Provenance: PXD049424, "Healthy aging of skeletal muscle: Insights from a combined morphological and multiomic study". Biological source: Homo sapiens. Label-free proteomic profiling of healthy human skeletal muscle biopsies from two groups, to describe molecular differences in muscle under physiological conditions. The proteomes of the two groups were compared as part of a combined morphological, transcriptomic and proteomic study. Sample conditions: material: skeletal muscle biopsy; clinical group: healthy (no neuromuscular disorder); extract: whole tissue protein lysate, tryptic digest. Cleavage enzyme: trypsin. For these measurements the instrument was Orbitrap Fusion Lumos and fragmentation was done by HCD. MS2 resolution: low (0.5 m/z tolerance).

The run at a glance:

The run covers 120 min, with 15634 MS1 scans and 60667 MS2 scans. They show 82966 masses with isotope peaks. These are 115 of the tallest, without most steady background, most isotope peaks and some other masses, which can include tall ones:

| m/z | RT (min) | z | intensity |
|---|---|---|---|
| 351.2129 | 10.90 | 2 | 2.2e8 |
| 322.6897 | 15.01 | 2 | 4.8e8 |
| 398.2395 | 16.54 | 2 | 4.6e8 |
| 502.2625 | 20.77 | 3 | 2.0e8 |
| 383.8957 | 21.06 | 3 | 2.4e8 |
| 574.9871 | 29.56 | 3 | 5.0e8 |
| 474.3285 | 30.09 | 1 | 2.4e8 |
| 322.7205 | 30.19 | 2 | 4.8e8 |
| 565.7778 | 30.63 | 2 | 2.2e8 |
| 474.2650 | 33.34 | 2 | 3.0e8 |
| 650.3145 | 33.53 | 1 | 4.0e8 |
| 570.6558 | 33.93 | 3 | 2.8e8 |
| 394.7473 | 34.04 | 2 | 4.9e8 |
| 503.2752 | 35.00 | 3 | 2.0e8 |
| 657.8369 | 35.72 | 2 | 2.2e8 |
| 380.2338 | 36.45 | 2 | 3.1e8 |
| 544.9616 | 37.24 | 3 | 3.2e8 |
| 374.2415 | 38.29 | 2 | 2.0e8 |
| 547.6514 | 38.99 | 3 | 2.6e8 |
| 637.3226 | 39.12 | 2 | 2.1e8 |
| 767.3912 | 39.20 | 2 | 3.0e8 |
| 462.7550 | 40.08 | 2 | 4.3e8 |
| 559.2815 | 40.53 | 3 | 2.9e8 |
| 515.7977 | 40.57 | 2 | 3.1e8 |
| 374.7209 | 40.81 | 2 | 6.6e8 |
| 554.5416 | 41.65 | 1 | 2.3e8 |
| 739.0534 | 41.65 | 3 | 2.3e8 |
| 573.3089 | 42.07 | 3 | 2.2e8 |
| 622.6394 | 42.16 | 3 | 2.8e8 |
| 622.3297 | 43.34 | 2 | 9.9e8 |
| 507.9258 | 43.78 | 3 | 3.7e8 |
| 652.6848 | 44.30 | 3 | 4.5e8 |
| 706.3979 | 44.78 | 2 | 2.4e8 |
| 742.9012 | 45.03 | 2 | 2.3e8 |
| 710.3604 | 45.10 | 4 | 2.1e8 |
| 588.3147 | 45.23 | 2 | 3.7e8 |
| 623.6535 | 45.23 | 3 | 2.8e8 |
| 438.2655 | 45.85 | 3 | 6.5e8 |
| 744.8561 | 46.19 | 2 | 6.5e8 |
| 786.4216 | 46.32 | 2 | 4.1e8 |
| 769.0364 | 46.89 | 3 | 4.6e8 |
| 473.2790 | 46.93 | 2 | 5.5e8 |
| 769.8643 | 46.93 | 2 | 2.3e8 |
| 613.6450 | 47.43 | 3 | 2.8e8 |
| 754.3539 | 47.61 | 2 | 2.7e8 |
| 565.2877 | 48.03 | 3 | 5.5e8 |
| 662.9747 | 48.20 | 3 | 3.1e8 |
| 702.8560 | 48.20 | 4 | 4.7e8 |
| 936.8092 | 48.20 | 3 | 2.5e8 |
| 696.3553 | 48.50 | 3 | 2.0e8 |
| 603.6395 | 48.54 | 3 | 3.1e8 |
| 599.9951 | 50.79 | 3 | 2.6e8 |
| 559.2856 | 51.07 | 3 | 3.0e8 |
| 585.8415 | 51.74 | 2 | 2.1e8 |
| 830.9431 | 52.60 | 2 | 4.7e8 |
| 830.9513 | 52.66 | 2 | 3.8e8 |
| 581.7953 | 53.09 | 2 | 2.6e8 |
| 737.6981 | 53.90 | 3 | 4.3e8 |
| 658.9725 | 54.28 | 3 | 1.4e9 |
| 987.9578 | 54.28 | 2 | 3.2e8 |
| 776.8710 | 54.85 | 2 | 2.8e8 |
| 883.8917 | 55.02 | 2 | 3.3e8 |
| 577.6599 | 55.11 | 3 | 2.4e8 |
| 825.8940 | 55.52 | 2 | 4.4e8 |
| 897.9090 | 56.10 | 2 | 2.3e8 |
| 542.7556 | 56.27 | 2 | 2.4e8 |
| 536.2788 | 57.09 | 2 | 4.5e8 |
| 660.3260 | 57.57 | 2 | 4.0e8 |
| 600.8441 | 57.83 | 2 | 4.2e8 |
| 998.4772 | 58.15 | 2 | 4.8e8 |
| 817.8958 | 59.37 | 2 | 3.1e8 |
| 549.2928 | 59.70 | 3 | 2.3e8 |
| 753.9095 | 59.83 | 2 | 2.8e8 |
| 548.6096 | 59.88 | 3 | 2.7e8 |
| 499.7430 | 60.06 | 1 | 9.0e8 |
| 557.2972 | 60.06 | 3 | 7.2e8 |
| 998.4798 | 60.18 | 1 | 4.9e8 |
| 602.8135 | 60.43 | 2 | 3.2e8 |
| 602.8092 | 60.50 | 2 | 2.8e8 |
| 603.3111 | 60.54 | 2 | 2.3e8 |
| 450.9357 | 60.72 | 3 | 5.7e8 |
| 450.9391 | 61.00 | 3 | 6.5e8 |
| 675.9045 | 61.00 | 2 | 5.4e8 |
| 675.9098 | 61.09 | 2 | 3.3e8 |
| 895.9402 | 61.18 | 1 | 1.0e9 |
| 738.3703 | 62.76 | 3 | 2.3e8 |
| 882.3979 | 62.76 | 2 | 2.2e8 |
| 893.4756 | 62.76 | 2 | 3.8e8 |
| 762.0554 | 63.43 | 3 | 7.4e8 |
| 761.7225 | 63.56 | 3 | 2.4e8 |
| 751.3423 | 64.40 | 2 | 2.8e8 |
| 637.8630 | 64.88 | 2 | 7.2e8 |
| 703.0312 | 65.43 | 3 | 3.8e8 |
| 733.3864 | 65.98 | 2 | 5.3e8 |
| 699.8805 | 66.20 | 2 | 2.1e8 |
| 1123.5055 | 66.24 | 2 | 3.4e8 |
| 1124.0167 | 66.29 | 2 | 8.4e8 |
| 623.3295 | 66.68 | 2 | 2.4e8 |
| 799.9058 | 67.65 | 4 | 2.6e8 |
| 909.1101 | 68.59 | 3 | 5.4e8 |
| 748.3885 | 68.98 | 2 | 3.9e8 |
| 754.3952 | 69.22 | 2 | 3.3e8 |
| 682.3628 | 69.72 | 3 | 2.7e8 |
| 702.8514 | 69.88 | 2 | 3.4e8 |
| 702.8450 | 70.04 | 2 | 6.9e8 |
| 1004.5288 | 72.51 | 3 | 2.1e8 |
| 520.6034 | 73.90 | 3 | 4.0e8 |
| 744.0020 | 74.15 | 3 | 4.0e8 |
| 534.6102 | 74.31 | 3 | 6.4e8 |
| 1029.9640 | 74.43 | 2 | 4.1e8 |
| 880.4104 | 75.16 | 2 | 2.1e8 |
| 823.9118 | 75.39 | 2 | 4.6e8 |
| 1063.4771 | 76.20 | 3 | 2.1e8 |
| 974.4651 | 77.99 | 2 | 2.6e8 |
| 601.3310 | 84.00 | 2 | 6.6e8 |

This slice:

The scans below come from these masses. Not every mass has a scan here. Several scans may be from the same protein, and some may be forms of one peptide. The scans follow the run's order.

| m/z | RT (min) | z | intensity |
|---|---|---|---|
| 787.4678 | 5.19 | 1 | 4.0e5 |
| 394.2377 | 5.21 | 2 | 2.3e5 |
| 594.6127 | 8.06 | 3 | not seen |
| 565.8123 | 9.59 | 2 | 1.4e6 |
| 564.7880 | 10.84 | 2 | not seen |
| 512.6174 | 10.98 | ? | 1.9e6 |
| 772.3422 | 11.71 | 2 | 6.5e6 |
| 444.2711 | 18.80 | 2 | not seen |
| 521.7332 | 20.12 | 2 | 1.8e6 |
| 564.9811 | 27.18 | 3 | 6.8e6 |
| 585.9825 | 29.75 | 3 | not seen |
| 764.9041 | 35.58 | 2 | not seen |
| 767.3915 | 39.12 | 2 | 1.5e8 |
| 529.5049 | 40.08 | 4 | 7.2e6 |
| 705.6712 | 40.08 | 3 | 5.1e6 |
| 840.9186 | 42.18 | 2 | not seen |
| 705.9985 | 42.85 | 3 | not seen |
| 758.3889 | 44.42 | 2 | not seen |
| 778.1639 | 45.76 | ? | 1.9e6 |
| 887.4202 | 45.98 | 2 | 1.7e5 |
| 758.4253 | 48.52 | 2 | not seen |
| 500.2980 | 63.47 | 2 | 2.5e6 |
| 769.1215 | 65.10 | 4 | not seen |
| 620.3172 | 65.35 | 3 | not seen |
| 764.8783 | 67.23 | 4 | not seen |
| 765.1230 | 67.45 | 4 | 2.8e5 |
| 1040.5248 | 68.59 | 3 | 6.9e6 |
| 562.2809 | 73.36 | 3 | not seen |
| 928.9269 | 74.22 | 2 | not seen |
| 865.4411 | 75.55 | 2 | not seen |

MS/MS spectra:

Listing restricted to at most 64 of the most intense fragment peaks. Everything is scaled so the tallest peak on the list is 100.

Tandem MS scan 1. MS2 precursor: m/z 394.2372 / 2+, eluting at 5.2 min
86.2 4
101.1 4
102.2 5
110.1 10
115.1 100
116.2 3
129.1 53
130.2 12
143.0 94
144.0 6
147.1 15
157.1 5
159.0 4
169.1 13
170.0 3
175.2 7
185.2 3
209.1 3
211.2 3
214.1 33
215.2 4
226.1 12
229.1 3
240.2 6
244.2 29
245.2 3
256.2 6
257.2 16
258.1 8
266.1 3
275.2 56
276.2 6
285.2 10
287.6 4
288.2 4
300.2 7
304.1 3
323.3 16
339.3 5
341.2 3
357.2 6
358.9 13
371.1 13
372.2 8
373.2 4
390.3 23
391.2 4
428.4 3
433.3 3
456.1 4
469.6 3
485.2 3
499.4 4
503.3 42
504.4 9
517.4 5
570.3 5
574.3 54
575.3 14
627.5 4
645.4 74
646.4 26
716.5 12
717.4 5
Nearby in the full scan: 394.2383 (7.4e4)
Best candidate: AAAALDKK
How sure: very high, 99%
Ions assigned: 147.1 is y1, 275.2 is y2, 390.3 is y3, 503.3 is y4, 574.3 is y5, 645.4 is y6, 323.3 is y6^2+, 716.5 is y7, 358.9 is y7^2+, 143.0 is b2, 214.1 is b3, 285.2 is b4, 129.1 is y1-H2O, 627.5 is y6-H2O, 115.1 is a2, 257.2 is y2-H2O or a4, 86.2 is immonium L/I, 391.2 is y3 M+1, 504.4 is y4 M+1, 575.3 is y5 M+1, 646.4 is y6 M+1, 717.4 is y7 M+1

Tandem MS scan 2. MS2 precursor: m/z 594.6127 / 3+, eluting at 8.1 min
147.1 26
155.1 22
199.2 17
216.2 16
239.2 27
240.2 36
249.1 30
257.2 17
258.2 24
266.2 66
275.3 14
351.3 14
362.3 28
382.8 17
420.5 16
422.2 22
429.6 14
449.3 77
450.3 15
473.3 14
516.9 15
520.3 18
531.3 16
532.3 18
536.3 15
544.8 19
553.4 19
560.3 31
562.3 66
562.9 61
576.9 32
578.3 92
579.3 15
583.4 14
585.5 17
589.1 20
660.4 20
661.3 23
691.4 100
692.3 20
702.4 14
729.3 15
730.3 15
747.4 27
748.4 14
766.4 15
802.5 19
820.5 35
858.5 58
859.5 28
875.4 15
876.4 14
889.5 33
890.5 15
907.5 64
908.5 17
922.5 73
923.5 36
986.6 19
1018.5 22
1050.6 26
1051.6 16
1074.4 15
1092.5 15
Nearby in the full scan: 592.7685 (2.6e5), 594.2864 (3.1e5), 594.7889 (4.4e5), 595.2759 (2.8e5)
Best candidate: QKYEES[Dehydrated]QSELESSQK
How sure: low, 60%
Also possible: QKYEE[Dehydrated]SQSELESSQK (very low, 15%); QKYE[Dehydrated]ESQSELESSQK (very low, 5%)
Ions assigned (best match): 147.1 is y1, 362.3 is y3, 449.3 is y4, 578.3 is y5, 691.4 is y6, 820.5 is y7, 907.5 is y8, 257.2 is b2, 747.4 is b6, 875.4 is b7, 258.2 is y2-NH3, 560.3 is y5-H2O, 802.5 is y7-H2O, 1018.5 is y9-NH3, 239.2 is b2-H2O, 240.2 is b2-NH3, 531.3 is b4-H2O, 532.3 is b4-NH3, 660.4 is b5-H2O, 661.3 is b5-NH3, 275.3 is y2 or b4^2+, 450.3 is y4 M+1, 579.3 is y5 M+1, 692.3 is y6 M+1, 748.4 is b6 M+1, 908.5 is y8 M+1

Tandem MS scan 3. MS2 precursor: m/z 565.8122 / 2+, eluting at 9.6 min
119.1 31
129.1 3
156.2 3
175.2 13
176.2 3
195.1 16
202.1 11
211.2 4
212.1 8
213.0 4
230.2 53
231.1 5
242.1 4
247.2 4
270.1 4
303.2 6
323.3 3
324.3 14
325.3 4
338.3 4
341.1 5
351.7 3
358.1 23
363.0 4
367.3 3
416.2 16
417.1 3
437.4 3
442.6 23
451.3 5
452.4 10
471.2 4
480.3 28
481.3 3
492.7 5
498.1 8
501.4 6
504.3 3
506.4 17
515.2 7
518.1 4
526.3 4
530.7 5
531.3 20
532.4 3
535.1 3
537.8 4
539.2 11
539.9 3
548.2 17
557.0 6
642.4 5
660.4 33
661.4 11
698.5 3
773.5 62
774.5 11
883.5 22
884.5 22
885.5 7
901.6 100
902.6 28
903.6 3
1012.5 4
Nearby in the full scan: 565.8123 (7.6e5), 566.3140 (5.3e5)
Best candidate: TQQLEDLKR
How sure: very high, 99%
Ions assigned: 175.2 is y1, 303.2 is y2, 416.2 is y3, 531.3 is y4, 660.4 is y5, 773.5 is y6, 901.6 is y7, 451.3 is y7^2+, 230.2 is b2, 358.1 is b3, 471.2 is b4, 642.4 is y5-H2O, 883.5 is y7-H2O, 884.5 is y7-NH3, 1012.5 is y8-NH3, 506.4 is y8-H2O^2+, 212.1 is b2-H2O, 341.1 is b3-NH3, 202.1 is a2, 557.0 is p-H2O^2+, 417.1 is y3 M+1, 532.4 is y4 M+1, 661.4 is y5 M+1, 774.5 is y6 M+1, 885.5 is y7-NH3 M+1, 902.6 is y7 M+1

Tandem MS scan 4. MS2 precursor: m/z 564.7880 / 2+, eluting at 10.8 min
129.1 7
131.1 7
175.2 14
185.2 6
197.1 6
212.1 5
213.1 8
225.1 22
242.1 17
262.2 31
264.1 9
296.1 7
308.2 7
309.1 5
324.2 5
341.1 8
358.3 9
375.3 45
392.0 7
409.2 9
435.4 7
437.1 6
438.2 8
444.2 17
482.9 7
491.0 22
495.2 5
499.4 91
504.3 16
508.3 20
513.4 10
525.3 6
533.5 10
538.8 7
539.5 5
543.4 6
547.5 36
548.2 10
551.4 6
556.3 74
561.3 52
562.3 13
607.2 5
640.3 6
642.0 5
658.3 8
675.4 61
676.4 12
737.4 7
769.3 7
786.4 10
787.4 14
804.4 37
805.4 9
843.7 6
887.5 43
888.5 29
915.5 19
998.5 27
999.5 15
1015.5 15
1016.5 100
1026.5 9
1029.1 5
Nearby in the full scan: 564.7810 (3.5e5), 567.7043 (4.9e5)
Best candidate: LQT[Dehydrated]ENGELSR
How sure: high, 90%
Ions assigned: 175.2 is y1, 262.2 is y2, 375.3 is y3, 504.3 is y4, 561.3 is y5, 675.4 is y6, 804.4 is y7, 887.5 is y8, 444.2 is y8^2+, 1015.5 is y9, 508.3 is y9^2+, 242.1 is b2, 358.3 is y3-NH3, 543.4 is y5-H2O, 658.3 is y6-NH3, 786.4 is y7-H2O, 787.4 is y7-NH3, 998.5 is y9-NH3, 499.4 is y9-H2O^2+, 225.1 is b2-NH3, 308.2 is b3-NH3, 437.1 is b4-NH3, 551.4 is b5-NH3, 607.2 is b6-H2O, 737.4 is b7-NH3, 562.3 is y5 M+1, 676.4 is y6 M+1, 805.4 is y7 M+1, 888.5 is y8 M+1, 999.5 is y9-NH3 M+1

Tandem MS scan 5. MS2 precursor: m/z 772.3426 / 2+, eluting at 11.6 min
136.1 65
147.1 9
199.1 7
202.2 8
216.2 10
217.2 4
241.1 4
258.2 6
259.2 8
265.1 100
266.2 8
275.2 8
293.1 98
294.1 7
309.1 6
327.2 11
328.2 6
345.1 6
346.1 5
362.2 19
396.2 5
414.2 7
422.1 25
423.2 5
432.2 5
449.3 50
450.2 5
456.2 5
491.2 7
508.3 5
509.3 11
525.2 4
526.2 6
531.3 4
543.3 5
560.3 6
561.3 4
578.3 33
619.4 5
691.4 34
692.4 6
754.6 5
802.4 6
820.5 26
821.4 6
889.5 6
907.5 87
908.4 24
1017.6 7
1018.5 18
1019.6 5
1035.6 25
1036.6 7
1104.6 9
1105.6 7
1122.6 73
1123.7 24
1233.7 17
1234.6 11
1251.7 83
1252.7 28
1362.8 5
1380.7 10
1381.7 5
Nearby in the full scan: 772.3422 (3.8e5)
Best candidate: YEESQSELESSQK
How sure: very high, 99%
Ions assigned: 147.1 is y1, 362.2 is y3, 449.3 is y4, 578.3 is y5, 691.4 is y6, 820.5 is y7, 907.5 is y8, 1035.6 is y9, 1122.6 is y10, 1251.7 is y11, 1380.7 is y12, 293.1 is b2, 422.1 is b3, 509.3 is b4, 258.2 is y2-NH3, 345.1 is y3-NH3, 432.2 is y4-NH3, 560.3 is y5-H2O, 802.4 is y7-H2O, 889.5 is y8-H2O, 1017.6 is y9-H2O, 1018.5 is y9-NH3, 1104.6 is y10-H2O, 1233.7 is y11-H2O, 1362.8 is y12-H2O, 491.2 is b4-H2O, 619.4 is b5-H2O, 265.1 is a2, 423.2 is b3 M+1, 450.2 is y4 M+1, 692.4 is y6 M+1, 821.4 is y7 M+1, 908.4 is y8 M+1, 1019.6 is y9-NH3 M+1, 1036.6 is y9 M+1, 1123.7 is y10 M+1, 1234.6 is y11-H2O M+1, 1252.7 is y11 M+1, 1381.7 is y12 M+1

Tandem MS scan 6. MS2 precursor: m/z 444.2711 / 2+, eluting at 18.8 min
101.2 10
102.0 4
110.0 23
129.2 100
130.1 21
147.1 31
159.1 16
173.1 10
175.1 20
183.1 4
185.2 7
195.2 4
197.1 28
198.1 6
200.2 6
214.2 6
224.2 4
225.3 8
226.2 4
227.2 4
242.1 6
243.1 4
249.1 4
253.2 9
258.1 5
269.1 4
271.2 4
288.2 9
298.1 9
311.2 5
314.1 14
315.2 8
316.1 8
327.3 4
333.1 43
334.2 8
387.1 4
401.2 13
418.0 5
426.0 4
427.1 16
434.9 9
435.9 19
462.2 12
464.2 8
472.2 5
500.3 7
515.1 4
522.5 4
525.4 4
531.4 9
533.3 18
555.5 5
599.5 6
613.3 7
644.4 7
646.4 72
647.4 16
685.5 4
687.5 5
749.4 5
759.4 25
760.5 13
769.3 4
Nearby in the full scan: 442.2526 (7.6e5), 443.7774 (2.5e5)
Best candidate: KILAEWK
How sure: very high, 99%
Ions assigned: 147.1 is y1, 333.1 is y2, 462.2 is y3, 533.3 is y4, 646.4 is y5, 759.4 is y6, 242.1 is b2, 555.5 is b5, 129.2 is y1-H2O, 224.2 is b2-H2O, 225.3 is b2-NH3, 101.2 is a1, 214.2 is a2, 327.3 is a3, 159.1 is immonium W, 647.4 is y5 M+1, 760.5 is y6 M+1

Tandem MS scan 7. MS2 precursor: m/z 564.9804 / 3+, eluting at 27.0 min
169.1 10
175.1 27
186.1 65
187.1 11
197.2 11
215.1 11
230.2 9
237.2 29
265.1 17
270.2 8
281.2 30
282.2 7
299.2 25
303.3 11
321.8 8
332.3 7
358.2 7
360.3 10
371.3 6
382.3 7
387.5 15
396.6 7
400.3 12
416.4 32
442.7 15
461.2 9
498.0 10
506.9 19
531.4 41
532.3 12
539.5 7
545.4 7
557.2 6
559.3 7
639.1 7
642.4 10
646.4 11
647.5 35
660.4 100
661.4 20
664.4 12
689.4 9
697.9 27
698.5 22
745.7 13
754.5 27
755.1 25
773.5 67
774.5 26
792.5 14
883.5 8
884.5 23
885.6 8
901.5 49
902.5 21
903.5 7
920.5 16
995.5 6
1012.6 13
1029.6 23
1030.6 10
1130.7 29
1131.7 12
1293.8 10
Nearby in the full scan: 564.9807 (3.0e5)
Compared with scan 3, this peptide measures about 562.31 Da heavier. The peaks in common include that scan's y1, y2, y3, y4, y5, y6 and y7. Shifted by that mass: scan 3's b2 to 792.5 (b7 here), b3 to 920.5 (b8 here).
Best candidate: GKLTYTQQLEDLKR
How sure: very high, 99%
Ions assigned: 175.1 is y1, 303.3 is y2, 416.4 is y3, 531.4 is y4, 660.4 is y5, 773.5 is y6, 901.5 is y7, 1029.6 is y8, 1130.7 is y9, 1293.8 is y10, 647.5 is y10^2+, 697.9 is y11^2+, 754.5 is y12^2+, 186.1 is b2, 299.2 is b3, 400.3 is b4, 664.4 is b6, 792.5 is b7, 396.6 is b7^2+, 920.5 is b8, 461.2 is b8^2+, 642.4 is y5-H2O, 883.5 is y7-H2O, 884.5 is y7-NH3, 1012.6 is y8-NH3, 169.1 is b2-NH3, 281.2 is b3-H2O, 382.3 is b4-H2O, 545.4 is b5-H2O, 646.4 is b6-H2O, 559.3 is p-H2O^3+, 532.3 is y4 M+1, 661.4 is y5 M+1, 885.6 is y7-NH3 M+1, 902.5 is y7 M+1, 1030.6 is y8 M+1, 1131.7 is y9 M+1

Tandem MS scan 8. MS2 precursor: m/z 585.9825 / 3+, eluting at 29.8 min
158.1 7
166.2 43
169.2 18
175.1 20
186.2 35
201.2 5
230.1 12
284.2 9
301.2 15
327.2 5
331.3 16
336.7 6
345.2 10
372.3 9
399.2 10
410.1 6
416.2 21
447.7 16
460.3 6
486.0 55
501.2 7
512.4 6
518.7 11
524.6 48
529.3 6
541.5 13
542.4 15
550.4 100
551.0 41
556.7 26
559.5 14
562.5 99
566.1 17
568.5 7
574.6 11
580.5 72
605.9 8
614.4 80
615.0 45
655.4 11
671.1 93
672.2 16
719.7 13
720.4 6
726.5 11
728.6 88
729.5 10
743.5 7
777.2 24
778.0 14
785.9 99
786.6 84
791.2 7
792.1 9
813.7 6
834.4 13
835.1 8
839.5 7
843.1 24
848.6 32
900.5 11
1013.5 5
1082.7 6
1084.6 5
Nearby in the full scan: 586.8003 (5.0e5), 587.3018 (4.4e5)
Best candidate: ANDDLKENIAIVERR
How sure: very high, 99%
Ions assigned: 175.1 is y1, 331.3 is y2, 166.2 is y2^2+, 460.3 is y3, 559.5 is y4, 336.7 is y5^2+, 743.5 is y6, 372.3 is y6^2+, 486.0 is y8^2+, 550.4 is y9^2+, 614.4 is y10^2+, 410.1 is y10^3+, 671.1 is y11^2+, 447.7 is y11^3+, 728.6 is y12^2+, 785.9 is y13^2+, 524.6 is y13^3+, 843.1 is y14^2+, 562.5 is y14^3+, 186.2 is b2, 301.2 is b3, 416.2 is b4, 529.3 is b5, 900.5 is b8, 1013.5 is b9, 1084.6 is b10, 655.4 is y5-NH3, 726.5 is y6-NH3, 839.5 is y7-NH3, 1082.7 is y9-NH3, 719.7 is y12-H2O^2+, 777.2 is y13-H2O^2+, 169.2 is b2-NH3, 284.2 is b3-NH3, 399.2 is b4-NH3, 501.2 is a5, 541.5 is y9-H2O^2+ or y4-H2O

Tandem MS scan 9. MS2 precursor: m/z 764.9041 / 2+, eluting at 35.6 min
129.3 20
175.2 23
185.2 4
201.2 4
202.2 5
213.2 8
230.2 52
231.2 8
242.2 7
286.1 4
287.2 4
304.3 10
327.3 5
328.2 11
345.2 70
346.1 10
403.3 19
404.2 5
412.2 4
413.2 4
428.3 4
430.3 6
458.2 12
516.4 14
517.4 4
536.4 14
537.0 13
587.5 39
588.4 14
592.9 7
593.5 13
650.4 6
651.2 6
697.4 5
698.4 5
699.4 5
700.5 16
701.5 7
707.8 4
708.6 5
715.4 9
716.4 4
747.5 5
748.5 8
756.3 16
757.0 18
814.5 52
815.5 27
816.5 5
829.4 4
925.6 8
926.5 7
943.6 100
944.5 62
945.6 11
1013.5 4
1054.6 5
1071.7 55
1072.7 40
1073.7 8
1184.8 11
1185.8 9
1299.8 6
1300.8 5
Best candidate: NDDLKENIAIVER
How sure: very high, 99%
Ions assigned: 175.2 is y1, 304.3 is y2, 403.3 is y3, 516.4 is y4, 587.5 is y5, 700.5 is y6, 814.5 is y7, 943.6 is y8, 1071.7 is y9, 536.4 is y9^2+, 1184.8 is y10, 592.9 is y10^2+, 1299.8 is y11, 650.4 is y11^2+, 707.8 is y12^2+, 230.2 is b2, 345.2 is b3, 458.2 is b4, 715.4 is b6, 829.4 is b7, 1013.5 is b9, 286.1 is y2-H2O, 287.2 is y2-NH3, 1054.6 is y9-NH3, 213.2 is b2-NH3, 327.3 is b3-H2O, 328.2 is b3-NH3, 697.4 is b6-H2O, 202.2 is a2, 430.3 is a4, 925.6 is y8-H2O or b8-NH3, 756.3 is p-H2O^2+, 404.2 is y3 M+1, 517.4 is y4 M+1, 588.4 is y5 M+1, 701.5 is y6 M+1, 716.4 is b6 M+1, 815.5 is y7 M+1, 944.5 is y8 M+1, 1072.7 is y9 M+1, 1185.8 is y10 M+1, 1300.8 is y11 M+1

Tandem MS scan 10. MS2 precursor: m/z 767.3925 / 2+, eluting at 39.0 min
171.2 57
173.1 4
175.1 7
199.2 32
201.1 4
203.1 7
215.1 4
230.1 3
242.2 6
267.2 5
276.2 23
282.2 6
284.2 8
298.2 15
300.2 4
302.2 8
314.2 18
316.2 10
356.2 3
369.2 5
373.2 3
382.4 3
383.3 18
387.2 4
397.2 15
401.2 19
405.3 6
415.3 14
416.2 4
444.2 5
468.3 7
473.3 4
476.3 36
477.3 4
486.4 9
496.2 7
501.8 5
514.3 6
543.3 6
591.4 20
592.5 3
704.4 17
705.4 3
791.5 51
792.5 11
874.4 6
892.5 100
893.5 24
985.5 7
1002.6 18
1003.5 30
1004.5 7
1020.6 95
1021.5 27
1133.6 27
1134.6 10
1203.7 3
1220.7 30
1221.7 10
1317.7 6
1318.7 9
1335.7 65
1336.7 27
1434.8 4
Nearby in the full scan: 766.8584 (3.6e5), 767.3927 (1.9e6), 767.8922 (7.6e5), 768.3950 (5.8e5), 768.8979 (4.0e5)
Best candidate: VVDSLQTSLDAETR
How sure: very high, 99%
Ions assigned: 175.1 is y1, 276.2 is y2, 405.3 is y3, 476.3 is y4, 591.4 is y5, 704.4 is y6, 791.5 is y7, 892.5 is y8, 1020.6 is y9, 1133.6 is y10, 1220.7 is y11, 1335.7 is y12, 1434.8 is y13, 199.2 is b2, 314.2 is b3, 401.2 is b4, 514.3 is b5, 874.4 is y8-H2O, 1002.6 is y9-H2O, 1003.5 is y9-NH3, 501.8 is y9-H2O^2+, 1203.7 is y11-NH3, 1317.7 is y12-H2O, 1318.7 is y12-NH3, 383.3 is b4-H2O, 496.2 is b5-H2O, 171.2 is a2, 373.2 is a4, 486.4 is a5, 477.3 is y4 M+1, 592.5 is y5 M+1, 705.4 is y6 M+1, 792.5 is y7 M+1, 893.5 is y8 M+1, 1004.5 is y9-NH3 M+1, 1021.5 is y9 M+1, 1134.6 is y10 M+1, 1221.7 is y11 M+1, 1336.7 is y12 M+1

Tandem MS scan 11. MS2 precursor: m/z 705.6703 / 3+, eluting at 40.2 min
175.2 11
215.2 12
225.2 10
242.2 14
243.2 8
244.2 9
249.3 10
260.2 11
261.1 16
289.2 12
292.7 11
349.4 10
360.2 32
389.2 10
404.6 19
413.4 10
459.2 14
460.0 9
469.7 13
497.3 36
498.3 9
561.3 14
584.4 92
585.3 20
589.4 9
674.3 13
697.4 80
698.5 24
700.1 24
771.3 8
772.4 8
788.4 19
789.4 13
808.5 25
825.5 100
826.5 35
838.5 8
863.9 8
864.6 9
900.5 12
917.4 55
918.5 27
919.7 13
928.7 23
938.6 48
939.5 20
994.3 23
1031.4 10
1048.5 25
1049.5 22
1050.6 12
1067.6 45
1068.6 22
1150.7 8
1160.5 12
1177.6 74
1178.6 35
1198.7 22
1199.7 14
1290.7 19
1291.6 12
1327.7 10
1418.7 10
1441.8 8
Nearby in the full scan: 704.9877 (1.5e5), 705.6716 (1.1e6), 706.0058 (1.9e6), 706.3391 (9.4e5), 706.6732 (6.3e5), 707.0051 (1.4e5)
Best candidate: KMEGDLNEMEIQLSHANR
How sure: very high, 99%
Ions assigned: 175.2 is y1, 289.2 is y2, 360.2 is y3, 497.3 is y4, 249.3 is y4^2+, 584.4 is y5, 292.7 is y5^2+, 697.4 is y6, 349.4 is y6^2+, 825.5 is y7, 413.4 is y7^2+, 938.6 is y8, 1067.6 is y9, 1198.7 is y10, 1327.7 is y11, 1441.8 is y12, 863.9 is y15^2+, 928.7 is y16^2+, 994.3 is y17^2+, 260.2 is b2, 389.2 is b3, 561.3 is b5, 674.3 is b6, 788.4 is b7, 917.4 is b8, 1048.5 is b9, 1177.6 is b10, 589.4 is b10^2+, 1290.7 is b11, 1418.7 is b12, 808.5 is y7-NH3, 242.2 is b2-H2O, 771.3 is b7-NH3, 900.5 is b8-NH3, 1031.4 is b9-NH3, 1160.5 is b10-NH3, 498.3 is y4 M+1, 585.3 is y5 M+1, 698.5 is y6 M+1, 826.5 is y7 M+1, 918.5 is b8 M+1, 939.5 is y8 M+1, 1068.6 is y9 M+1, 1178.6 is b10 M+1, 1199.7 is y10 M+1, 1291.6 is b11 M+1

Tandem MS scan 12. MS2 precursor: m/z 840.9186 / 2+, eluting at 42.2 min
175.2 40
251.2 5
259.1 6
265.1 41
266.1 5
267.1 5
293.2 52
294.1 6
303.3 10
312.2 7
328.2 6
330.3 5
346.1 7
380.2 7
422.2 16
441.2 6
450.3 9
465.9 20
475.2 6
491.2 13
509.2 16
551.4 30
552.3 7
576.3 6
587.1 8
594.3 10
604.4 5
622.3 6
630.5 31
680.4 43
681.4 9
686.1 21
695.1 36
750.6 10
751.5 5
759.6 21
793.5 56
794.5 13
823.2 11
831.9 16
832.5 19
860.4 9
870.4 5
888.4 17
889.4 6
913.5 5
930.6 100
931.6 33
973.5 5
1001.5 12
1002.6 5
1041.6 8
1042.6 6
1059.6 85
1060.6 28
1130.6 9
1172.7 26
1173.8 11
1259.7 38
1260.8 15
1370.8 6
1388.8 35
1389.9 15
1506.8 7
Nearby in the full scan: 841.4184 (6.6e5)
Best candidate: YEESLEHLETFKR
How sure: very high, 99%
Ions assigned: 175.2 is y1, 303.3 is y2, 450.3 is y3, 551.4 is y4, 680.4 is y5, 793.5 is y6, 930.6 is y7, 465.9 is y7^2+, 1059.6 is y8, 1172.7 is y9, 587.1 is y9^2+, 1259.7 is y10, 630.5 is y10^2+, 1388.8 is y11, 695.1 is y11^2+, 759.6 is y12^2+, 293.2 is b2, 422.2 is b3, 509.2 is b4, 622.3 is b5, 888.4 is b7, 1001.5 is b8, 1130.6 is b9, 1506.8 is b12, 913.5 is y7-NH3, 1041.6 is y8-H2O, 1370.8 is y11-H2O, 686.1 is y11-H2O^2+, 750.6 is y12-H2O^2+, 491.2 is b4-H2O, 604.4 is b5-H2O, 870.4 is b7-H2O, 265.1 is a2, 594.3 is a5, 973.5 is a8, 831.9 is p-H2O^2+, 552.3 is y4 M+1, 681.4 is y5 M+1, 794.5 is y6 M+1, 889.4 is b7 M+1, 931.6 is y7 M+1, 1002.6 is b8 M+1, 1060.6 is y8 M+1, 1173.8 is y9 M+1, 1260.8 is y10 M+1, 1389.9 is y11 M+1

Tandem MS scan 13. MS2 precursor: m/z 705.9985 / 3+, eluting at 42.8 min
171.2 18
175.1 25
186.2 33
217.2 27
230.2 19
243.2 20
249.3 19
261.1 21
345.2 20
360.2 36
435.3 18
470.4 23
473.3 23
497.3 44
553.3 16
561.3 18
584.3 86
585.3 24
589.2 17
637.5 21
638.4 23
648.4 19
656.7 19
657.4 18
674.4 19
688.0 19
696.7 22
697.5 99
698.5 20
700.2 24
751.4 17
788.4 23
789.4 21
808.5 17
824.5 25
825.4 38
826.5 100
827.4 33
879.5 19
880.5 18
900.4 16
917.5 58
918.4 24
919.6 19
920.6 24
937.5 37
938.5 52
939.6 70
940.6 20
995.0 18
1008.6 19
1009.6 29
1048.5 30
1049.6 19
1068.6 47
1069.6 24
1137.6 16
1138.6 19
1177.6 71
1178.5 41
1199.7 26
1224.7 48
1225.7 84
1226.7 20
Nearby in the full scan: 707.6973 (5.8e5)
Relative to scan 11, the neutral mass is about 0.98 Da heavier. Recurring here: scan 11's b10, b10^2+, y1, y3, y4, y4^2+, y5 and y6.
Best candidate: KMEGDLNEMEIQ[Deamidated]LSHANR
How sure: high, 90%
Ions assigned: 175.1 is y1, 360.2 is y3, 497.3 is y4, 249.3 is y4^2+, 584.3 is y5, 697.5 is y6, 826.5 is y7, 939.6 is y8, 470.4 is y8^2+, 1068.6 is y9, 1199.7 is y10, 561.3 is b5, 674.4 is b6, 788.4 is b7, 917.5 is b8, 1048.5 is b9, 1177.6 is b10, 589.2 is b10^2+, 808.5 is y7-H2O, 243.2 is b2-NH3, 657.4 is b6-NH3, 900.4 is b8-NH3, 700.2 is p-H2O^3+, 585.3 is y5 M+1, 698.5 is y6 M+1, 827.4 is y7 M+1, 918.4 is b8 M+1, 940.6 is y8 M+1, 1049.6 is b9 M+1, 1069.6 is y9 M+1, 1178.5 is b10 M+1

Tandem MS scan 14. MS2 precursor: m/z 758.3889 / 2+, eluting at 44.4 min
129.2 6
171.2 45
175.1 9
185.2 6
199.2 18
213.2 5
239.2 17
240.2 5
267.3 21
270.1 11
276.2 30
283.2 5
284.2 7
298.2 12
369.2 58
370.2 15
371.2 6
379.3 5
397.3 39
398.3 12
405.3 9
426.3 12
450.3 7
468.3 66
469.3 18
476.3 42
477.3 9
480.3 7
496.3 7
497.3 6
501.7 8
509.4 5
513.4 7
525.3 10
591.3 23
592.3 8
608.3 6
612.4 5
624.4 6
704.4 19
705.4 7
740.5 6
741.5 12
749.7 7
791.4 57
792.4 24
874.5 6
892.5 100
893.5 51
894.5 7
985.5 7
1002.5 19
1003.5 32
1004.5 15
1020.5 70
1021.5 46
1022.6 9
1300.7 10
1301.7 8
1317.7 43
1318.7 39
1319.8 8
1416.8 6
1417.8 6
Relative to scan 10, this peptide measures about 18.01 Da lighter. Recurring here: scan 10's y2, y3, y4, y5, y6, y7, y8 and y9. Shifted by that mass: scan 10's b5 to 496.3, y12 to 1317.7, y13 to 1416.8.
Best candidate: VVD[Dehydrated]SLQTSLDAETR
How sure: moderate, 70%
Also possible: VVDS[Dehydrated]LQTSLDAETR (very low, 20%)
Ions assigned (best match): 175.1 is y1, 276.2 is y2, 405.3 is y3, 476.3 is y4, 591.3 is y5, 704.4 is y6, 791.4 is y7, 892.5 is y8, 1020.5 is y9, 1317.7 is y12, 1416.8 is y13, 199.2 is b2, 496.3 is b5, 624.4 is b6, 874.5 is y8-H2O, 1002.5 is y9-H2O, 1003.5 is y9-NH3, 1300.7 is y12-NH3, 171.2 is a2, 468.3 is a5, 477.3 is y4 M+1, 592.3 is y5 M+1, 705.4 is y6 M+1, 792.4 is y7 M+1, 893.5 is y8 M+1, 1004.5 is y9-NH3 M+1, 1021.5 is y9 M+1, 1301.7 is y12-NH3 M+1, 1318.7 is y12 M+1, 1417.8 is y13 M+1

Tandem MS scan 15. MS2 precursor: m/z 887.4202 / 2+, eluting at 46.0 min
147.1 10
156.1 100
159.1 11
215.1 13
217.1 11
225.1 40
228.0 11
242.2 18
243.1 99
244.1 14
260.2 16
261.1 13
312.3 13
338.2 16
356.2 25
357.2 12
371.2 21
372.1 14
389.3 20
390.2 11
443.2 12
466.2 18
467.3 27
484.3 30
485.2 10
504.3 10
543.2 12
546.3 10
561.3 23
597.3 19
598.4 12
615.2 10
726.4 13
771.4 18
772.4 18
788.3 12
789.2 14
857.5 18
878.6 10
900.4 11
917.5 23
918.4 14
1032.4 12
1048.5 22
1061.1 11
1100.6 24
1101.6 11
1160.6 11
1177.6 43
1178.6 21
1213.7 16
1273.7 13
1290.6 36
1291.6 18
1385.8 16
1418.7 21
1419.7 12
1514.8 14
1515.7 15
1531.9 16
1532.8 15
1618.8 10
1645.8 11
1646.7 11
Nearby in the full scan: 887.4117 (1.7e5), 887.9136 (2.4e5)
Compared with scan 11, the neutral mass is about 341.16 Da lighter. Shared peaks include that scan's b3, b5, b7, b8, b9, b10, b11 and b12. Moved by the same mass: scan 11's y4 to 156.1 (y1 here), y5 to 243.1 (y2 here), y6 to 356.2 (y3 here), y7 to 484.3 (y4 here), y8 to 597.3 (y5 here).
Best candidate: KMEGDLNEMEIQLSH
How sure: high, 90%
Ions assigned: 156.1 is y1, 243.1 is y2, 356.2 is y3, 484.3 is y4, 597.3 is y5, 726.4 is y6, 857.5 is y7, 1100.6 is y9, 1213.7 is y10, 1385.8 is y12, 1645.8 is y14, 260.2 is b2, 389.3 is b3, 561.3 is b5, 788.3 is b7, 917.5 is b8, 1048.5 is b9, 1177.6 is b10, 1290.6 is b11, 1418.7 is b12, 1531.9 is b13, 1618.8 is b14, 225.1 is y2-H2O, 338.2 is y3-H2O, 467.3 is y4-NH3, 242.2 is b2-H2O, 371.2 is b3-H2O, 543.2 is b5-H2O, 771.4 is b7-NH3, 900.4 is b8-NH3, 1160.6 is b10-NH3, 1273.7 is b11-NH3, 1514.8 is y13 or b13-NH3, 878.6 is p-H2O^2+, 485.2 is y4 M+1, 918.4 is b8 M+1, 1101.6 is y9 M+1, 1178.6 is b10 M+1, 1291.6 is b11 M+1, 1419.7 is b12 M+1, 1532.8 is b13 M+1, 1646.7 is y14 M+1

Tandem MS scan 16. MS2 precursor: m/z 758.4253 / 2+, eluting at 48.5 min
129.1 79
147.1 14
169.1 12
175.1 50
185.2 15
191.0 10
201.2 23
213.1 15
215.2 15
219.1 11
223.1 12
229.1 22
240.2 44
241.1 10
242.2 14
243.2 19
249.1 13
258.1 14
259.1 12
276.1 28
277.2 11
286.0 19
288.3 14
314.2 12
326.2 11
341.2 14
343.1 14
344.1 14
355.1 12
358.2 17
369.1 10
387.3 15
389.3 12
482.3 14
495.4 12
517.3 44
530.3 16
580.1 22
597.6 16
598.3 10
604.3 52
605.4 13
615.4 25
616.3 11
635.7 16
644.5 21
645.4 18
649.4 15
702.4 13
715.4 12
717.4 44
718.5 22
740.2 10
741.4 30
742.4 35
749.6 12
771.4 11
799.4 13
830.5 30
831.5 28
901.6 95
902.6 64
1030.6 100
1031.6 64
Best candidate: LDEKEALISQLTR
How sure: very high, 99%
Ions assigned: 175.1 is y1, 276.1 is y2, 389.3 is y3, 517.3 is y4, 604.3 is y5, 717.4 is y6, 830.5 is y7, 901.6 is y8, 1030.6 is y9, 644.5 is y11^2+, 229.1 is b2, 358.2 is b3, 615.4 is b5, 799.4 is b7, 258.1 is y2-H2O, 201.2 is a2, 771.4 is a7, 749.6 is p-H2O^2+, 605.4 is y5 M+1, 616.3 is b5 M+1, 718.5 is y6 M+1, 902.6 is y8 M+1, 1031.6 is y9 M+1

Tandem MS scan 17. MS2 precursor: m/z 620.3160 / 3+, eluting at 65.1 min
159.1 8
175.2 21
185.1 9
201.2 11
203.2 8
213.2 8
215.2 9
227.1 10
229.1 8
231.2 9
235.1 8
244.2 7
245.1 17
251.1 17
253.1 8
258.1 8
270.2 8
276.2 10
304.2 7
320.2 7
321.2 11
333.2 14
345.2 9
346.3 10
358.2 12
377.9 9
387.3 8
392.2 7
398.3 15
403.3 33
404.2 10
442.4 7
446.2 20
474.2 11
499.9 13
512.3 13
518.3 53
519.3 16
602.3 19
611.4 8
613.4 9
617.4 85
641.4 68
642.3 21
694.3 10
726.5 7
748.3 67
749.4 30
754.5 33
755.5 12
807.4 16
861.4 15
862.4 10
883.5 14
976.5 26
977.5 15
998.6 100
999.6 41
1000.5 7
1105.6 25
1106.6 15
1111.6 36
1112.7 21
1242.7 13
Best candidate: RLQNEIEDLMVDVER
How sure: very high, 99%
Ions assigned: 175.2 is y1, 304.2 is y2, 403.3 is y3, 518.3 is y4, 617.4 is y5, 748.3 is y6, 861.4 is y7, 976.5 is y8, 1105.6 is y9, 270.2 is b2, 398.3 is b3, 512.3 is b4, 641.4 is b5, 321.2 is b5^2+, 754.5 is b6, 377.9 is b6^2+, 883.5 is b7, 442.4 is b7^2+, 998.6 is b8, 499.9 is b8^2+, 1111.6 is b9, 1242.7 is b10, 253.1 is b2-NH3, 726.5 is a6, 404.2 is y3 M+1, 519.3 is y4 M+1, 642.3 is b5 M+1, 749.4 is y6 M+1, 755.5 is b6 M+1, 862.4 is y7 M+1, 977.5 is y8 M+1, 999.6 is b8 M+1, 1106.6 is y9 M+1, 1112.7 is b9 M+1

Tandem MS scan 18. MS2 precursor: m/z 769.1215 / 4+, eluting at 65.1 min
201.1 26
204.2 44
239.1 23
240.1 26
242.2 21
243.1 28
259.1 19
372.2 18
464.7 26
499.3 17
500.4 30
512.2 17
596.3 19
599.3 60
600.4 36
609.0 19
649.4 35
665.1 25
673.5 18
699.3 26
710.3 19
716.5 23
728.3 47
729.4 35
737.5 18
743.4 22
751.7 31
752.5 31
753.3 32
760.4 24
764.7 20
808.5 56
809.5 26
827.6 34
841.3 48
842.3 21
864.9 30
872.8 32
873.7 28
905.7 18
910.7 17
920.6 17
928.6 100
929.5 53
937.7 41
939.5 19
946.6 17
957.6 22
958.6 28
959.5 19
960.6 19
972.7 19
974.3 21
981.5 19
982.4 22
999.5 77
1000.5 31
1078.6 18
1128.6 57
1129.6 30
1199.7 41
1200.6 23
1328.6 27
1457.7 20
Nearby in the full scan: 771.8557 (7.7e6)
Best candidate: KQLEAEKM[Oxidation]ELQSALEEAEASLEHEEGK with an M+1 precursor
How sure: moderate, 75%
Also possible: KQLEAEKM[Oxidation]ELQ[Deamidated]SALEEAEASLEHEEGK (very low, 10%)
Ions assigned (best match): 204.2 is y2, 599.3 is y5, 728.3 is y6, 841.3 is y7, 928.6 is y8, 464.7 is y8^2+, 999.5 is y9, 500.4 is y9^2+, 1128.6 is y10, 1199.7 is y11, 1328.6 is y12, 665.1 is y12^2+, 1457.7 is y13, 864.9 is y16^2+, 939.5 is y25^3+, 499.3 is b4, 699.3 is b6, 827.6 is b7, 609.0 is b10^2+, 716.5 is b12^2+, 751.7 is b13^2+, 808.5 is b14^2+, 872.8 is b15^2+, 937.7 is b16^2+, 649.4 is b17^3+, 710.3 is y6-H2O, 981.5 is y9-H2O, 239.1 is b2-H2O, 240.1 is b2-NH3, 957.6 is b8-NH3 or b25^3+, 982.4 is y26^3+ or y9-NH3, 764.7 is p-H2O^4+, 842.3 is y7 M+1, 929.5 is y8 M+1, 1000.5 is y9 M+1, 1129.6 is y10 M+1, 1200.6 is y11 M+1

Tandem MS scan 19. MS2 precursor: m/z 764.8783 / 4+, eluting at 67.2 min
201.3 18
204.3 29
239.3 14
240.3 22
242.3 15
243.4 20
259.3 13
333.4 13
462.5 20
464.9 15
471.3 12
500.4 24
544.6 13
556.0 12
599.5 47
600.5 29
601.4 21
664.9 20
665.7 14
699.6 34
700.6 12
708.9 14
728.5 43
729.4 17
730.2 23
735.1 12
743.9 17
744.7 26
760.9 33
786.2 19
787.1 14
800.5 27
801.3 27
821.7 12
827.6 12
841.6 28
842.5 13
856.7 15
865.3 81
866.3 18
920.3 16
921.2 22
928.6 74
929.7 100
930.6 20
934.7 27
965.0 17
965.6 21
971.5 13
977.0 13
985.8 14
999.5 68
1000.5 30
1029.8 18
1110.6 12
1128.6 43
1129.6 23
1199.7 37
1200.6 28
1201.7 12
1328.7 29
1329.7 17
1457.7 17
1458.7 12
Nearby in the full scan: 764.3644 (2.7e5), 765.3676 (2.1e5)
Best candidate: KQLEAEKMELQSALEEAEASLEHEEGK
How sure: very high, 99%
Ions assigned: 204.3 is y2, 333.4 is y3, 462.5 is y4, 599.5 is y5, 728.5 is y6, 841.6 is y7, 928.6 is y8, 464.9 is y8^2+, 999.5 is y9, 500.4 is y9^2+, 1128.6 is y10, 1199.7 is y11, 1328.7 is y12, 1457.7 is y13, 786.2 is y14^2+, 821.7 is y15^2+, 985.8 is y18^2+, 699.6 is b6, 827.6 is b7, 544.6 is b9^2+, 743.9 is b13^2+, 800.5 is b14^2+, 1029.8 is b18^2+, 1110.6 is y10-H2O, 239.3 is b2-H2O, 240.3 is b2-NH3, 735.1 is b13-H2O^2+, 664.9 is b11^2+ or y12^2+, 865.3 is b15^2+ or y16^2+, 700.6 is b6 M+1, 842.5 is y7 M+1, 1000.5 is y9 M+1, 1129.6 is y10 M+1, 1329.7 is y12 M+1, 1458.7 is y13 M+1

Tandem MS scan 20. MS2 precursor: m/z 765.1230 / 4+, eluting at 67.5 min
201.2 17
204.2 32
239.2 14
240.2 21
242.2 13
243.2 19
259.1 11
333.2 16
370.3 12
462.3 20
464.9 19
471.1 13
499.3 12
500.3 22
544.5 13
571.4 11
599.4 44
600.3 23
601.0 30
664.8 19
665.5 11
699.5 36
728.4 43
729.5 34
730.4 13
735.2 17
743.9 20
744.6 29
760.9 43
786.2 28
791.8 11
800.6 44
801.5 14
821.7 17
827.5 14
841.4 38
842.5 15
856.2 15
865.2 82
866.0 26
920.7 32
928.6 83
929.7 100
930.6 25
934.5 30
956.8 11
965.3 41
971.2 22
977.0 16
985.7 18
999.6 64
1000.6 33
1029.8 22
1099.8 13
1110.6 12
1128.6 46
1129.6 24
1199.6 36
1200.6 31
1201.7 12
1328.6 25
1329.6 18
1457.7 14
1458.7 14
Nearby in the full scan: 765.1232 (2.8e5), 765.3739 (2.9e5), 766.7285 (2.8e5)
Best candidate: KQLEAEKMELQSALEEAEASLEHEEGK with an M+1 precursor
How sure: moderate, 70%
Also possible: KQLEAEKMELQ[Deamidated]SALEEAEASLEHEEGK (very low, 15%)
Ions assigned (best match): 204.2 is y2, 333.2 is y3, 462.3 is y4, 599.4 is y5, 728.4 is y6, 841.4 is y7, 928.6 is y8, 464.9 is y8^2+, 999.6 is y9, 500.3 is y9^2+, 1128.6 is y10, 1199.6 is y11, 1328.6 is y12, 1457.7 is y13, 786.2 is y14^2+, 821.7 is y15^2+, 985.7 is y18^2+, 934.5 is y25^3+, 370.3 is b3, 499.3 is b4, 699.5 is b6, 827.5 is b7, 544.5 is b9^2+, 601.0 is b10^2+, 743.9 is b13^2+, 800.6 is b14^2+, 929.7 is b16^2+, 965.3 is b17^2+, 1029.8 is b18^2+, 1110.6 is y10-H2O, 239.2 is b2-H2O, 240.2 is b2-NH3, 1099.8 is b20-H2O^2+, 664.8 is y12^2+ or b11^2+, 856.2 is b15-H2O^2+ or y16-H2O^2+, 865.2 is b15^2+ or y16^2+, 600.3 is y5 M+1, 842.5 is y7 M+1, 1000.6 is y9 M+1, 1129.6 is y10 M+1, 1329.6 is y12 M+1, 1458.7 is y13 M+1

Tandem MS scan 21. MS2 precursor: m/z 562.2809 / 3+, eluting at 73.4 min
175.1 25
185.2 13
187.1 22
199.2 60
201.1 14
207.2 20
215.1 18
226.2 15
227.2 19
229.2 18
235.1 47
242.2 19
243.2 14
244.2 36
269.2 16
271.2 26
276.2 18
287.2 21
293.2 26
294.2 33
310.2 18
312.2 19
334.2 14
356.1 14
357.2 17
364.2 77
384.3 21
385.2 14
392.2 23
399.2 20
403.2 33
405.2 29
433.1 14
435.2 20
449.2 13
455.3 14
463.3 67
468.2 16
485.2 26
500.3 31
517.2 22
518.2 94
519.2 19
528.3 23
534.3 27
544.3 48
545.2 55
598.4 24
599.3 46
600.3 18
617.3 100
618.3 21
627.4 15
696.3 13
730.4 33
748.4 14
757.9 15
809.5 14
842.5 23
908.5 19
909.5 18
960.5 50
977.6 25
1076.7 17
Best candidate: no reliable match

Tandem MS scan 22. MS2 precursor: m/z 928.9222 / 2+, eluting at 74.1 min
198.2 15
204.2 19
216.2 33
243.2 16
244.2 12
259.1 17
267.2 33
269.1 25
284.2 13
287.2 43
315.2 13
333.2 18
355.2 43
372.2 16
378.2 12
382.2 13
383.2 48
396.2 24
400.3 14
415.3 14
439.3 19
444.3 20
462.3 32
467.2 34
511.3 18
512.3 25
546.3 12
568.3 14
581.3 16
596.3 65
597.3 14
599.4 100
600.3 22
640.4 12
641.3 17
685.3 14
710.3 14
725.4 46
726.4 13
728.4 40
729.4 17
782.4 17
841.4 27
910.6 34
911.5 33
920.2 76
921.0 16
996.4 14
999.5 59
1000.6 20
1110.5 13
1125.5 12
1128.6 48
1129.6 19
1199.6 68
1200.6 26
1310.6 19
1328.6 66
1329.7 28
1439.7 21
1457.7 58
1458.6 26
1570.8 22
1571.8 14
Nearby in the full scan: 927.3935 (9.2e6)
Against scan 19, the neutral mass is about 1199.65 Da lighter. Shared peaks include that scan's y5, y6, y7, y9, y10, y11, y12 and y13.
Best candidate: QSALEEAEASLEHEEGK
How sure: high, 90%
Ions assigned: 204.2 is y2, 333.2 is y3, 462.3 is y4, 599.4 is y5, 728.4 is y6, 841.4 is y7, 999.5 is y9, 1128.6 is y10, 1199.6 is y11, 1328.6 is y12, 1457.7 is y13, 1570.8 is y14, 216.2 is b2, 287.2 is b3, 400.3 is b4, 729.4 is b7, 315.2 is y3-H2O, 444.3 is y4-H2O, 581.3 is y5-H2O, 710.3 is y6-H2O, 1110.5 is y10-H2O, 1310.6 is y12-H2O, 1439.7 is y13-H2O, 198.2 is b2-H2O, 269.1 is b3-H2O, 382.2 is b4-H2O, 383.2 is b4-NH3, 511.3 is b5-H2O, 512.3 is b5-NH3, 640.4 is b6-H2O, 641.3 is b6-NH3, 259.1 is a3, 372.2 is a4, 920.2 is p-H2O^2+, 600.3 is y5 M+1, 1000.6 is y9 M+1, 1200.6 is y11 M+1, 1329.7 is y12 M+1, 1458.6 is y13 M+1, 1571.8 is y14 M+1

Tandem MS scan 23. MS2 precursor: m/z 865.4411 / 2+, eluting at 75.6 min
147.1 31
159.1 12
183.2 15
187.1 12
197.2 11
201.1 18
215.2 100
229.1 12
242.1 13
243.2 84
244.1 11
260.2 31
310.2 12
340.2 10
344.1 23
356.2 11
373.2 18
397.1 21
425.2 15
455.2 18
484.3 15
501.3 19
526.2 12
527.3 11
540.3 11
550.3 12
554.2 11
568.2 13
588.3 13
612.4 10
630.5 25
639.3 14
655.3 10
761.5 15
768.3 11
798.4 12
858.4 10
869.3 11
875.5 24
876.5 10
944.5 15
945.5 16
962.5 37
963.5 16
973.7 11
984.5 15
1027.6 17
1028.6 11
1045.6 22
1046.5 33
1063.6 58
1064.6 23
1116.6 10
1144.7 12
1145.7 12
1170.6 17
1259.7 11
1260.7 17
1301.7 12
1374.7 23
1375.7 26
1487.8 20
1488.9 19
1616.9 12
Best candidate: LELDD[Dehydrated]VTSNMEQIIK
How sure: low, 55%
Also possible: LELDDVT[Dehydrated]SNMEQIIK (very low, 15%); LELD[Dehydrated]DVTSNMEQIIK (very low, 15%)
Ions assigned (best match): 147.1 is y1, 260.2 is y2, 373.2 is y3, 501.3 is y4, 761.5 is y6, 875.5 is y7, 962.5 is y8, 1063.6 is y9, 1259.7 is y11, 1374.7 is y12, 1487.8 is y13, 1616.9 is y14, 243.2 is b2, 356.2 is b3, 568.2 is b5, 768.3 is b7, 242.1 is y2-H2O, 484.3 is y4-NH3, 612.4 is y5-H2O, 858.4 is y7-NH3, 944.5 is y8-H2O, 945.5 is y8-NH3, 1045.6 is y9-H2O, 1046.5 is y9-NH3, 1144.7 is y10-H2O, 550.3 is b5-H2O, 215.2 is a2, 540.3 is a5, 639.3 is a6, 630.5 is y5 or y11^2+, 876.5 is y7 M+1, 963.5 is y8 M+1, 1064.6 is y9 M+1, 1488.9 is y13 M+1

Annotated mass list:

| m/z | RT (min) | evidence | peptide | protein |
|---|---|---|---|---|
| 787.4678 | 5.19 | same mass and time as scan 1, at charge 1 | AAAALDKK | MYH7 (or a close relative) |
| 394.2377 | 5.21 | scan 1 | AAAALDKK | MYH7 (or a close relative) |
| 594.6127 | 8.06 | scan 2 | QKYEES[Dehydrated]QSELESSQK (site uncertain) | MYH7 (or a close relative) |
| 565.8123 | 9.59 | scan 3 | TQQLEDLKR | MYH7 |
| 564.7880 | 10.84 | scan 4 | LQT[Dehydrated]ENGELSR | MYH7 |
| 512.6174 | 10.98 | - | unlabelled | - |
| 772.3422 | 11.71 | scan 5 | YEESQSELESSQK | MYH7 (or a close relative) |
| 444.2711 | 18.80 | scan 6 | KILAEWK | MYH7 (or a close relative) |
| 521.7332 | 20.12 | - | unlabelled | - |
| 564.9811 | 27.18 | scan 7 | GKLTYTQQLEDLKR | MYH7 |
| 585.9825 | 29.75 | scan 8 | ANDDLKENIAIVERR | MYH7 (or a close relative) |
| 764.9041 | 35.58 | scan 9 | NDDLKENIAIVER | MYH7 (or a close relative) |
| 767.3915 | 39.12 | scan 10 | VVDSLQTSLDAETR | MYH7 (or a close relative) |
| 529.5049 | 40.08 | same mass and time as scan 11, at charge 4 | KMEGDLNEMEIQLSHANR | MYH7 (or a close relative) |
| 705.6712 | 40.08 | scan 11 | KMEGDLNEMEIQLSHANR | MYH7 (or a close relative) |
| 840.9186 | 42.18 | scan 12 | YEESLEHLETFKR | MYH7 (or a close relative) |
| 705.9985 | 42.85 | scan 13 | KMEGDLNEMEIQ[Deamidated]LSHANR | MYH7 (or a close relative) |
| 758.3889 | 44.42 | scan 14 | VVD[Dehydrated]SLQTSLDAETR (site uncertain) | MYH7 (or a close relative) |
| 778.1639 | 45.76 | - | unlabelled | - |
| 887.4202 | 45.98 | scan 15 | KMEGDLNEMEIQLSH | MYH7 (or a close relative) |
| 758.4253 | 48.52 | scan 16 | LDEKEALISQLTR | MYH7 |
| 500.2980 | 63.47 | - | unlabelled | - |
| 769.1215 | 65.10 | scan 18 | KQLEAEKM[Oxidation]ELQSALEEAEASLEHEEGK with an M+1 precursor (uncertain) | MYH7 |
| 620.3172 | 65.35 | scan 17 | RLQNEIEDLMVDVER | MYH7 (or a close relative) |
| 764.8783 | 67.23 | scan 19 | KQLEAEKMELQSALEEAEASLEHEEGK | MYH7 |
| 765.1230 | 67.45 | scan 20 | KQLEAEKMELQSALEEAEASLEHEEGK with an M+1 precursor (uncertain) | MYH7 |
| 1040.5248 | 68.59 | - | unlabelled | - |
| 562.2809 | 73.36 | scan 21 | unlabelled | - |
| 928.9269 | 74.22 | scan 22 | QSALEEAEASLEHEEGK | MYH7 (or a close relative) |
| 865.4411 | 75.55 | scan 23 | LELDD[Dehydrated]VTSNMEQIIK (site uncertain) | MYH7 (or a close relative) |

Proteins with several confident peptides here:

- Scans 1, 2, 3, 4, 5, 6, 7, 8, 9, 10, 11, 12, 13, 14, 15, 16, 17, 18, 19, 20, 22 and 23: 18 peptides of Myosin-7 (MYH7, P12883). These scans cover residues 1226-1240, 1280-1289, 1291-1317, 1420-1434, 1438-1445, 1451-1472, 1488-1500, 1531-1557, 1593-1606, 1617-1634 and 1663-1677 of its 1935 residues. 13 of the peptides could also come from a close relative.